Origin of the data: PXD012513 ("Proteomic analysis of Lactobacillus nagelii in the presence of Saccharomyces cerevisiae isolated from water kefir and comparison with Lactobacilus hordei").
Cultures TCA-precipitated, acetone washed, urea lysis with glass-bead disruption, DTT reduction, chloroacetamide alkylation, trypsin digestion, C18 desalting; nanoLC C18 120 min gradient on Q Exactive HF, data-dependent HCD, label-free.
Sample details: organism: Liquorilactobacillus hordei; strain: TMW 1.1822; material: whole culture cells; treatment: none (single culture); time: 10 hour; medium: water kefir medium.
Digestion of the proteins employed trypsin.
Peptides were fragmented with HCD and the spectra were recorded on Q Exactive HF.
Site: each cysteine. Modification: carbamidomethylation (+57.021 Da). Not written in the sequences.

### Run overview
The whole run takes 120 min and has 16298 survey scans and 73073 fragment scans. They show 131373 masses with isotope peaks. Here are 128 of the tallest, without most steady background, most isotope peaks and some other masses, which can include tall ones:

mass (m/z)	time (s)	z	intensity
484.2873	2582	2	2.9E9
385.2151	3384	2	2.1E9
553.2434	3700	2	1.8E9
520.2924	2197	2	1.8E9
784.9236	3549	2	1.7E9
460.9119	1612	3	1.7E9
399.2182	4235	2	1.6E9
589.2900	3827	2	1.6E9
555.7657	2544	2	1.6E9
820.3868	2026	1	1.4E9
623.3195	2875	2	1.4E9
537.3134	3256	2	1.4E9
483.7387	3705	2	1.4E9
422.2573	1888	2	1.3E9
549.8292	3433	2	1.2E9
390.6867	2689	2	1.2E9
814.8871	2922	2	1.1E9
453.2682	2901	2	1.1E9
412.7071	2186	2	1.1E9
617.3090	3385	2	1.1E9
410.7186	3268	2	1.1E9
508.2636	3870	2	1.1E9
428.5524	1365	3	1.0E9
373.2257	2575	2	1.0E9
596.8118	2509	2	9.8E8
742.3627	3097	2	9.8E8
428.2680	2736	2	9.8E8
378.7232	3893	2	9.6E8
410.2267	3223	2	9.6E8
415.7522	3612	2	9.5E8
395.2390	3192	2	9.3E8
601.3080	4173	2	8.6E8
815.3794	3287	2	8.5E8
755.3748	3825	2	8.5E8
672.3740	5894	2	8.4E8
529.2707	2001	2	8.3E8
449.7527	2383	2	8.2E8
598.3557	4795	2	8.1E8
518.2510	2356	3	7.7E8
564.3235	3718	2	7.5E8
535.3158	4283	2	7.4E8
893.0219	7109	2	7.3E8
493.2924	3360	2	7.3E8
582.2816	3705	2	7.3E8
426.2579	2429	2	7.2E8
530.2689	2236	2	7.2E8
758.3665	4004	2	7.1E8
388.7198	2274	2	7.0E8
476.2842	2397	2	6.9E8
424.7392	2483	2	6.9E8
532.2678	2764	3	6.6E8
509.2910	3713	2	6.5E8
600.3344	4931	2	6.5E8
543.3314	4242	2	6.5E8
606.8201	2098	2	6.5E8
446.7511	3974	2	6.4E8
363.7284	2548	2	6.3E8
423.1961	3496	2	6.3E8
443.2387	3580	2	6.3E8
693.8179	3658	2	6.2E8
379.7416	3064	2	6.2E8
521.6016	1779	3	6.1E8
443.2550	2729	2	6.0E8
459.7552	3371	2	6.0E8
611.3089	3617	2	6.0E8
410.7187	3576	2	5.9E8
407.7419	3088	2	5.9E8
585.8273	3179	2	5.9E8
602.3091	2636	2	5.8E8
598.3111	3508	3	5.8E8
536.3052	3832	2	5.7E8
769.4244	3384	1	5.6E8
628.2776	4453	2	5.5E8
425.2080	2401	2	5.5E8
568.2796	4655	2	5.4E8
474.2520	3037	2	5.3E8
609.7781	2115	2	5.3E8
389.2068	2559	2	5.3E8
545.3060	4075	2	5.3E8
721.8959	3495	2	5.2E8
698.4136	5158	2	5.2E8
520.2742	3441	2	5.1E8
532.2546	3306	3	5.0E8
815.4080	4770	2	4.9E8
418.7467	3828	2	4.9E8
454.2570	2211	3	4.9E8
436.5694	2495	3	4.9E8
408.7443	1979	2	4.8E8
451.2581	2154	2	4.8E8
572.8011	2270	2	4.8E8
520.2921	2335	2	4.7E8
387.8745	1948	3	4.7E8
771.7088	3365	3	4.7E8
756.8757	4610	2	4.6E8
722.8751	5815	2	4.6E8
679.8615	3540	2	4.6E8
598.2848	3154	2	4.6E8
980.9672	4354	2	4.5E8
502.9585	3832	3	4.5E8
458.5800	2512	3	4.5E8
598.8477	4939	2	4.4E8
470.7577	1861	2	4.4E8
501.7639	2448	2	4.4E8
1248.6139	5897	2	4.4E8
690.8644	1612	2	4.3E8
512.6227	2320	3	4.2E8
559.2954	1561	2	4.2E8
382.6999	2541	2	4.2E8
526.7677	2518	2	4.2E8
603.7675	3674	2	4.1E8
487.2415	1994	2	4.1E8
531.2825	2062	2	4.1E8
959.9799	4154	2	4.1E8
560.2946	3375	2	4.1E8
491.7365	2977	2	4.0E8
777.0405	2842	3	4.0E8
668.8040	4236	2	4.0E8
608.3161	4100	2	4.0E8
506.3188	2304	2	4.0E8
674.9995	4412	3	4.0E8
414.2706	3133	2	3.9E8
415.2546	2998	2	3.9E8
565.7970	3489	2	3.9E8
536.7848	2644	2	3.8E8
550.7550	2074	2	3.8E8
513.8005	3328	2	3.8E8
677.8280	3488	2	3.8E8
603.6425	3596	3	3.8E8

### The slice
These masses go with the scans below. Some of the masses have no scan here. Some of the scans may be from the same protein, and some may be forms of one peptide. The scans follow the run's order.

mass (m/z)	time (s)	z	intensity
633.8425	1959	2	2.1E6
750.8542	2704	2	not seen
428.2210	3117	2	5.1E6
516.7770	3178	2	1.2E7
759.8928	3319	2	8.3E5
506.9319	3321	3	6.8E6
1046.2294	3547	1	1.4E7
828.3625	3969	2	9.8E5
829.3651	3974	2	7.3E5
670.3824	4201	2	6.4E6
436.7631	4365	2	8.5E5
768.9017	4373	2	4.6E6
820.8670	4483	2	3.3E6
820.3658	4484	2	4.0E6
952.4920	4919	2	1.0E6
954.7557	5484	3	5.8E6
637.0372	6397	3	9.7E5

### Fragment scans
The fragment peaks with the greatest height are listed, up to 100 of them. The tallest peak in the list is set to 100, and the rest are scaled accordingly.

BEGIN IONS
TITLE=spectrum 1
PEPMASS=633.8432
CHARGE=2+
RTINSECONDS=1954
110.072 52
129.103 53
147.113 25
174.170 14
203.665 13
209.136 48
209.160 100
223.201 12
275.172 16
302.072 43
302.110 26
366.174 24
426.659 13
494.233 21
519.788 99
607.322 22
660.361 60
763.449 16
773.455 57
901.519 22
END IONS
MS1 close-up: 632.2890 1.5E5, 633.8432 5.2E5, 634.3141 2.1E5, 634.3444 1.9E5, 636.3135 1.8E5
Assigned peaks:
* 147.113 = y1 +K
* 275.172 = y3 +GA
* 660.361 = y7
* 773.455 = y8 +L
* 901.519 = y9 +Q
* 519.788 = y10++ +H
* 366.174 = b3 +VEH
* 494.233 = b4 +Q
* 607.322 = b5 +L
* 129.103 = y1-H2O
* 110.072 = imm H
Proposed sequence: VEHQLGLSQGAK
Confidence in the match: 0.99

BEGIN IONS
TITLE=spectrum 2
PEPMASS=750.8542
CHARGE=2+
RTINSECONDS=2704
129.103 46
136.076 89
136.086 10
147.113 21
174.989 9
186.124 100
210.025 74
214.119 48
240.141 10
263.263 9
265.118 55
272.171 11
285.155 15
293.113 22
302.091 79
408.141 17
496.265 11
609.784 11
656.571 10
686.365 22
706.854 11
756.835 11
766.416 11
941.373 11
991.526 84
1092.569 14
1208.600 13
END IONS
Assigned peaks:
* 147.113 = y1 +K
* 766.416 = y7
* 991.526 = y9 +PQ
* 496.265 = y9++
* 1092.569 = y10 +T
* 293.113 = b2 +YE
* 408.141 = b3 +D
* 129.103 = y1-H2O
* 265.118 = a2
* 136.076 = imm Y
Proposed sequence: YEDTPQNGSVYVK selected as M+1
Confidence in the match: 0.90

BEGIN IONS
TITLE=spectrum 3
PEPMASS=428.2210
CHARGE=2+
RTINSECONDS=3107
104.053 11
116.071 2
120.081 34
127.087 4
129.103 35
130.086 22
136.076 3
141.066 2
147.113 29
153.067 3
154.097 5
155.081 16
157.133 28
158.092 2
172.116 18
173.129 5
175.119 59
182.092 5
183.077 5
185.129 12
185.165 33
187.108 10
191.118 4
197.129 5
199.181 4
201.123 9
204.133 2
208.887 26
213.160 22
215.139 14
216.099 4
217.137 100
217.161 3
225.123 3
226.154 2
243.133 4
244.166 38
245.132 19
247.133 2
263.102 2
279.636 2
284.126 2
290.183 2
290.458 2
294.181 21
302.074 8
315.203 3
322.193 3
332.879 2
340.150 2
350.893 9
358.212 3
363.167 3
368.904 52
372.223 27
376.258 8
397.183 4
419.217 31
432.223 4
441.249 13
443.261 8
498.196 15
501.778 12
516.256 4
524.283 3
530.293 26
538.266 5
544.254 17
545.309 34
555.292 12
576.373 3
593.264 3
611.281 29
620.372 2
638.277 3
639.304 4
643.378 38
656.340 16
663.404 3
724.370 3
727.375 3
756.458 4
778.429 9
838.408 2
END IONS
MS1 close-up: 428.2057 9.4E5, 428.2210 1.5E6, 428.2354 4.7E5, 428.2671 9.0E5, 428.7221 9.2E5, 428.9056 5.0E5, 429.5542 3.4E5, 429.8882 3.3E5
Assigned peaks:
* 147.113 = y1 +K
* 294.181 = y2 +F
* 441.249 = y3 +F
* 555.292 = y4 +N
* 656.340 = y5 +T
* 727.375 = y6 +A
* 129.103 = y1-H2O
* 130.086 = y1-NH3
* 538.266 = y4-NH3
* 182.092 = b2-H2O
* 183.077 = b2-NH3
* 284.126 = b3-NH3
* 397.183 = b4-H2O
* 544.254 = b5-H2O
* 419.217 = prec-H2O++
* 363.167 = internal TNF
* 120.081 = imm F
Proposed sequence: QATNFFK
Confidence in the match: 0.98
Probably mixed in: VLISAPAGK/2 at m/z 428.27, with y2 204.133, b2 213.160, y4 372.223, y5 443.261, y6 530.293, y7 643.378, y8 756.458

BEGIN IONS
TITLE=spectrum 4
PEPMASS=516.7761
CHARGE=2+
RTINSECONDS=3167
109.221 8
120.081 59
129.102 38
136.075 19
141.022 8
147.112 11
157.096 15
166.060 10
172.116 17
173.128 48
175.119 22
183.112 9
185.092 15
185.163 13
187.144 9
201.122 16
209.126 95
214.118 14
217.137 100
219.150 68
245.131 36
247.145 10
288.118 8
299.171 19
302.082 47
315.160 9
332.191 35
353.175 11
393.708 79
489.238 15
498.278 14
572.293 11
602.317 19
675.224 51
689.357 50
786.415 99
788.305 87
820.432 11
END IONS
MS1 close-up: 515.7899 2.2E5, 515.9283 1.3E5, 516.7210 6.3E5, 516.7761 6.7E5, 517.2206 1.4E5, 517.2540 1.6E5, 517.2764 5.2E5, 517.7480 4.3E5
Assigned peaks:
* 175.119 = y1 +R
* 489.238 = y4 +EGQ
* 602.317 = y5 +I
* 689.357 = y6 +S
* 786.415 = y7 +P
* 393.708 = y7++
* 247.145 = b2 +FV
* 219.150 = a2
* 120.081 = imm F
Proposed sequence: FVPSIEGQR
Confidence in the match: 0.99

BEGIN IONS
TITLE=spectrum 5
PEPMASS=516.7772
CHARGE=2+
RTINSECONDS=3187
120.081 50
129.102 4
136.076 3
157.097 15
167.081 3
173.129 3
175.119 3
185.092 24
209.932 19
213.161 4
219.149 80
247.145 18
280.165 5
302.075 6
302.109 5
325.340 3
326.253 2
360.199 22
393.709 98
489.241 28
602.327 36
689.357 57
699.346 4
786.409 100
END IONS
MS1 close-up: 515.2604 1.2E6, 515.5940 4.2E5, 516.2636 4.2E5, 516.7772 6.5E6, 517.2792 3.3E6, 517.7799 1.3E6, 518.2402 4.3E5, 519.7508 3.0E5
Same precursor as scan 4 and at about the same time. Recurring here: scan 4's b2, y1, y4, y5, y6, y7 and y7++.
Assigned peaks:
* 175.119 = y1 +R
* 360.199 = y3 +GQ
* 489.241 = y4 +E
* 602.327 = y5 +I
* 689.357 = y6 +S
* 786.409 = y7 +P
* 393.709 = y7++
* 247.145 = b2 +FV
* 219.149 = a2
* 157.097 = internal PS-CO
* 167.081 = internal PS-H2O
* 185.092 = internal PS
* 120.081 = imm F
Proposed sequence: FVPSIEGQR
Confidence in the match: 0.99

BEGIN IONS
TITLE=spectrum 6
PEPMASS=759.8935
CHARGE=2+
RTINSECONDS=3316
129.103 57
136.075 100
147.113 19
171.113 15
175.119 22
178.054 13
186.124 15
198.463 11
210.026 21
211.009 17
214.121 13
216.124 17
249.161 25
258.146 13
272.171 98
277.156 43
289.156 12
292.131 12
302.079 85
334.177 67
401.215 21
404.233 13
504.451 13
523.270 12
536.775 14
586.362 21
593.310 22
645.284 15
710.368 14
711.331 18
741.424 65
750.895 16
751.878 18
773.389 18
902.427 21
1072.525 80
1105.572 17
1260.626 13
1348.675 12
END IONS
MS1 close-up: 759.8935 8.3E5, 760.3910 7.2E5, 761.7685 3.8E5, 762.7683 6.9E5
Assigned peaks:
* 175.119 = y1 +R
* 272.171 = y2 +P
* 401.215 = y3 +E
* 645.284 = y5 +ED
* 773.389 = y6 +K
* 902.427 = y7 +E
* 1072.525 = y9 +GI
* 536.775 = y9++
* 593.310 = y10++ +L
* 1348.675 = y11 +Y
* 710.368 = y12++ +A
* 171.113 = b2 +VA
* 334.177 = b3 +Y
* 750.895 = prec-H2O++
* 249.161 = internal YL-CO
* 258.146 = internal EK
* 277.156 = internal YL
* 136.075 = imm Y
Proposed sequence: VAYLGIEKEDEPR
Confidence in the match: 0.99

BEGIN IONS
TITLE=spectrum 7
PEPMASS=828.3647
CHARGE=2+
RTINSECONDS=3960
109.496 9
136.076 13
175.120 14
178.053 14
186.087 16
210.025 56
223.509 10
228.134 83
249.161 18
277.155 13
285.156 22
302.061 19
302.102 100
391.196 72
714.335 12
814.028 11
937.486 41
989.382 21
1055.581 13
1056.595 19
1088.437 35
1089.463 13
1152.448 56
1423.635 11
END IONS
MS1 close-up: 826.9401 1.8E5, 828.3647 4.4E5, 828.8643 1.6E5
Assigned peaks:
* 175.120 = y1 +R
* 714.335 = y6
* 989.382 = y8 +CD
* 1152.448 = y9 +Y
* 228.134 = b2 +LN
* 391.196 = b3 +Y
* 136.076 = imm Y
Proposed sequence: LNYIYCDTGAM[+15.9949]YR
Confidence in the match: 0.99

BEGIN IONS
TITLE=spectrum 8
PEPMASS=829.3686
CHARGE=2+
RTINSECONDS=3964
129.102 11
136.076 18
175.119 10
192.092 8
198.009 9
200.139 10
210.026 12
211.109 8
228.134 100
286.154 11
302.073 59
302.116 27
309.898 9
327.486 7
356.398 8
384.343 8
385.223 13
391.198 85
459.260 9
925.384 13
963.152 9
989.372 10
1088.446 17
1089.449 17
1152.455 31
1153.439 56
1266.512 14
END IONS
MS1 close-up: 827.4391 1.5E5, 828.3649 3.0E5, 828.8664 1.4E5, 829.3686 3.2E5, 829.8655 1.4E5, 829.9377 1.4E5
Assigned peaks:
* 175.119 = y1 +R
* 989.372 = y8
* 1152.455 = y9 +Y
* 228.134 = b2 +LN
* 391.198 = b3 +Y
* 1088.446 = y9-CH4SO
* 211.109 = b2-NH3
* 925.384 = b7-NH3
* 200.139 = a2
* 136.076 = imm Y
* 1089.449 = y9-CH4SO isotope
Proposed sequence: LNYIYCDTGAM[+15.9949]YR selected as M+2
Confidence in the match: 0.80

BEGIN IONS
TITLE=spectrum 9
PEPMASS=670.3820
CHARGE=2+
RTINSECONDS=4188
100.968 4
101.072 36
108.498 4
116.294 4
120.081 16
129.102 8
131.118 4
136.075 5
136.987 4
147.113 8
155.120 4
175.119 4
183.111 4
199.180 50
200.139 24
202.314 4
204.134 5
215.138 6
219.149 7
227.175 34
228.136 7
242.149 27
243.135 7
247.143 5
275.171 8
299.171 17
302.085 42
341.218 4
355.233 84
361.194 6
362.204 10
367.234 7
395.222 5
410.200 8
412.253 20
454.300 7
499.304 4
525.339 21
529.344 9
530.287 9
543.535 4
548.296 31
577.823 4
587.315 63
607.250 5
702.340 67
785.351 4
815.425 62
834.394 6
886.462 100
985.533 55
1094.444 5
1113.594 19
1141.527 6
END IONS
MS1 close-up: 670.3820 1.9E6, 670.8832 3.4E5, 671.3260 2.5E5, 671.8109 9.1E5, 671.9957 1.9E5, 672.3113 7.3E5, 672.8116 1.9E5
Assigned peaks:
* 147.113 = y1 +K
* 204.134 = y2 +G
* 275.171 = y3 +A
* 362.204 = y4 +S
* 530.287 = y6 +PA
* 587.315 = y7 +G
* 702.340 = y8 +D
* 815.425 = y9 +I
* 886.462 = y10 +A
* 985.533 = y11 +V
* 1113.594 = y12 +Q
* 227.175 = b2 +LL
* 355.233 = b3 +Q
* 454.300 = b4 +V
* 525.339 = b5 +A
* 129.102 = y1-H2O
* 548.296 = y12-H2O++
* 199.180 = a2
* 200.139 = internal QV-CO
* 228.136 = internal QV
* 242.149 = internal LQ
* 299.171 = internal QVA
* 341.218 = internal LQV
* 412.253 = internal LQVA
* 101.072 = imm Q
Proposed sequence: LLQVAIDGPASAGK
Confidence in the match: 0.99

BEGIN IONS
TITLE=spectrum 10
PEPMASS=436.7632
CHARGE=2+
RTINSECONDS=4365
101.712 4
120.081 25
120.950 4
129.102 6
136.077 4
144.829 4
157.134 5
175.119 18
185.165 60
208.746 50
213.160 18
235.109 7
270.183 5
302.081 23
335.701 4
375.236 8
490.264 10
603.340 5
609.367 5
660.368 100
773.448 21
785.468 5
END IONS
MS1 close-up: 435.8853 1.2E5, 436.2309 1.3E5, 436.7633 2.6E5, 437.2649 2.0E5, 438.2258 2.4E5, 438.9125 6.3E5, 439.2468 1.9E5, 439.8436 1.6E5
Assigned peaks:
* 175.119 = y1 +R
* 660.368 = y5
* 773.448 = y6 +L
* 213.160 = b2 +VL
* 185.165 = a2
Proposed sequence: VLEDKLR
Confidence in the match: 0.50

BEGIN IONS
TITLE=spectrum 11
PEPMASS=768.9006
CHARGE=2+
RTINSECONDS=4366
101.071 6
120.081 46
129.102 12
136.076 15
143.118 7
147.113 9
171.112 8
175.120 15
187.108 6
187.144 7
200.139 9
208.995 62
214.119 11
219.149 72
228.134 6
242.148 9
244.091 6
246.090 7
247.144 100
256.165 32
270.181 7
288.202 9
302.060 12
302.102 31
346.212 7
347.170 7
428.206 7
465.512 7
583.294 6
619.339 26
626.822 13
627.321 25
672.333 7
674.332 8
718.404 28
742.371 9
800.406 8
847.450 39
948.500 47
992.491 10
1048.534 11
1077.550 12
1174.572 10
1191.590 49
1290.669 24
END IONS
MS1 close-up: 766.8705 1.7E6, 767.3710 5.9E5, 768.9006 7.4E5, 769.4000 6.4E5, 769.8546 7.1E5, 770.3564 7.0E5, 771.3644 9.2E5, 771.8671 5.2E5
Assigned peaks:
* 175.120 = y1 +R
* 288.202 = y2 +I
* 619.339 = y5 +TTE
* 718.404 = y6 +V
* 847.450 = y7 +E
* 948.500 = y8 +T
* 1077.550 = y9 +E
* 1191.590 = y10 +N
* 1290.669 = y11 +V
* 247.144 = b2 +VF
* 346.212 = b3 +V
* 1174.572 = y10-NH3
* 672.333 = b6-H2O
* 219.149 = a2
* 214.119 = internal VN
* 244.091 = internal NE
* 120.081 = imm F
Proposed sequence: VFVNETEVTTEIR
Confidence in the match: 0.99

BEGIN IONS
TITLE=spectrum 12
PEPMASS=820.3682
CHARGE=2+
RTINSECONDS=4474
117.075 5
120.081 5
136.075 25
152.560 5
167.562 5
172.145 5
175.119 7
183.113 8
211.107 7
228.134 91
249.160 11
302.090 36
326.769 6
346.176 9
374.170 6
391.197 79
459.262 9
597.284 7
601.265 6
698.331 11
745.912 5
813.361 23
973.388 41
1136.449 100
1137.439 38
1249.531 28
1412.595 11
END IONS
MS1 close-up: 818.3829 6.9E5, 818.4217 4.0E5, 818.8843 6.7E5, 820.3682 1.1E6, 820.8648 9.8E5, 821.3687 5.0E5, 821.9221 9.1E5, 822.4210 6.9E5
Relative to scan 7, the neutral mass is about 15.99 Da lighter. The peaks in common include scan 7's b2, b3 and y1. Moved by the same mass: that scan's y6 to 698.331, y8 to 973.388, y9 to 1136.449.
Assigned peaks:
* 175.119 = y1 +R
* 597.284 = y5
* 698.331 = y6 +T
* 813.361 = y7 +D
* 973.388 = y8 +C
* 1136.449 = y9 +Y
* 1249.531 = y10 +I
* 1412.595 = y11 +Y
* 228.134 = b2 +LN
* 391.197 = b3 +Y
* 211.107 = b2-NH3
* 374.170 = b3-NH3
* 136.075 = imm Y
Proposed sequence: LNYIYCDTGAMYR
Confidence in the match: 0.99

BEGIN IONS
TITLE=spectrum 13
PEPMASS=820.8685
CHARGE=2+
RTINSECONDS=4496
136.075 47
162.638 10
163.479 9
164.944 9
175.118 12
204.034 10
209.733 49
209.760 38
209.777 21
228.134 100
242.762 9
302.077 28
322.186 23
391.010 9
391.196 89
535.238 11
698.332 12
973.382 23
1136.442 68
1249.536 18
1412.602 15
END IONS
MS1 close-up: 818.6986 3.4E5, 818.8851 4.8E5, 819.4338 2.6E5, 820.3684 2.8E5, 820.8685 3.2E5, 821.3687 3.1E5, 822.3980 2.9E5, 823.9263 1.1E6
Assigned peaks:
* 175.118 = y1 +R
* 698.332 = y6
* 973.382 = y8 +CD
* 1136.442 = y9 +Y
* 1249.536 = y10 +I
* 1412.602 = y11 +Y
* 228.134 = b2 +LN
* 391.196 = b3 +Y
* 136.075 = imm Y
Proposed sequence: LNYIYCDTGAMYR selected as M+1
Confidence in the match: 0.99

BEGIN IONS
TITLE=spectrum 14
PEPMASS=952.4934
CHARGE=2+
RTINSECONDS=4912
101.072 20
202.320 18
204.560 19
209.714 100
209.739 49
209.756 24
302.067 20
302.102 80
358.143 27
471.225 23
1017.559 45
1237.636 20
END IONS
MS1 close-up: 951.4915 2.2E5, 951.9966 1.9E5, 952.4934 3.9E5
Assigned peaks:
* 1017.559 = y10
* 358.143 = b3 +MPE
* 471.225 = b4 +I
* 101.072 = imm Q
Proposed sequence: MPEISNNVSTVAAQVSVR selected as M+2
Confidence in the match: 0.60

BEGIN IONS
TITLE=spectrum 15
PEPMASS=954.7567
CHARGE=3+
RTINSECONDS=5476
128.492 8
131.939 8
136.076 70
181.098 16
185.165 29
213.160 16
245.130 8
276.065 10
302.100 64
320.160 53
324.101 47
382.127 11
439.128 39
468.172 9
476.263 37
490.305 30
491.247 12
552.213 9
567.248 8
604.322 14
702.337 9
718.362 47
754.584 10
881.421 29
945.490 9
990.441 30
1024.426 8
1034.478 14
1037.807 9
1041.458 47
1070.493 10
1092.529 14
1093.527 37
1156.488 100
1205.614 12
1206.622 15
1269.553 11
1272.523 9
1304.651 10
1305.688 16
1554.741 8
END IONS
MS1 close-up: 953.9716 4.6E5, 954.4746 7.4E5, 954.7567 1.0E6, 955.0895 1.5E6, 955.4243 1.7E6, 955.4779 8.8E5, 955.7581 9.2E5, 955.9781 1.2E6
Assigned peaks: none
Proposed sequence: no reliable match

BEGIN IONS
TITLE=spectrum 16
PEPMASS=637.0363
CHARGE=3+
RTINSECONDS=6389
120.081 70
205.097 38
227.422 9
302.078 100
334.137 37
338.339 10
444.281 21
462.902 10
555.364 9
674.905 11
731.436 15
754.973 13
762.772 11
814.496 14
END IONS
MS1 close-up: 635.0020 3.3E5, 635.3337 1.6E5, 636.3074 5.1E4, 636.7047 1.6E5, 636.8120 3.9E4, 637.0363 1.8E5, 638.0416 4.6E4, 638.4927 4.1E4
Assigned peaks:
* 444.281 = y4
* 814.496 = y8
* 674.905 = y13++
* 731.436 = y14++ +L
* 205.097 = b2 +FG
* 334.137 = b3 +E
* 120.081 = imm F
Proposed sequence: FGEILGINHLGITVPSIK selected as M+1
Confidence in the match: 0.90

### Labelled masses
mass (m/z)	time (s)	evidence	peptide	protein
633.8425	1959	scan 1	VEHQLGLSQGAK	Glyoxalase (A0A3Q8C9N8)
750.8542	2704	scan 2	YEDTPQNGSVYVK selected as M+1	Glyoxalase (A0A3Q8C9N8)
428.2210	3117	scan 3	QATNFFK	Glyoxalase (A0A3Q8C9N8)
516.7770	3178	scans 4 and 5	FVPSIEGQR	cmk
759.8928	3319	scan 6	VAYLGIEKEDEPR	Glyoxalase (A0A3Q8C9N8)
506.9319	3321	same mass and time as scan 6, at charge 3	VAYLGIEKEDEPR	Glyoxalase (A0A3Q8C9N8)
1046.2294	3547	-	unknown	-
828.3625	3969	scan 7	LNYIYCDTGAM[+15.9949]YR	cmk
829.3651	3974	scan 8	LNYIYCDTGAM[+15.9949]YR selected as M+2 (uncertain)	cmk, if the peptide is right
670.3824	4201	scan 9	LLQVAIDGPASAGK	cmk
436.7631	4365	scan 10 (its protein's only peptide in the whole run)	VLEDKLR (uncertain)	RRP46, if the peptide is right (rests on one peptide)
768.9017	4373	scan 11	VFVNETEVTTEIR	cmk
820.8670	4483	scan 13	LNYIYCDTGAMYR selected as M+1	cmk
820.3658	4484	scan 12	LNYIYCDTGAMYR	cmk
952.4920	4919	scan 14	MPEISNNVSTVAAQVSVR selected as M+2 (uncertain)	cmk, if the peptide is right
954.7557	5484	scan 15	unknown	-
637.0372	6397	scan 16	FGEILGINHLGITVPSIK selected as M+1	Glyoxalase (A0A3Q8C9N8)

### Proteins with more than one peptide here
- Scans 1, 2, 3, 6 and 16: 5 peptides of Glyoxalase (BSQ49_07215, A0A3Q8C9N8, Liquorilactobacillus hordei). These scans cover residues 4-28, 35-47, 52-63 and 133-145 of its 179 residues.
- Scans 4, 5, 7, 9, 11, 12 and 13: 4 peptides of Cytidylate kinase (cmk, A0A3Q8CYL3, Liquorilactobacillus hordei). These scans cover residues 4-17, 28-40 and 70-91 of its 223 residues. Scans 8 and 14 may belong here too.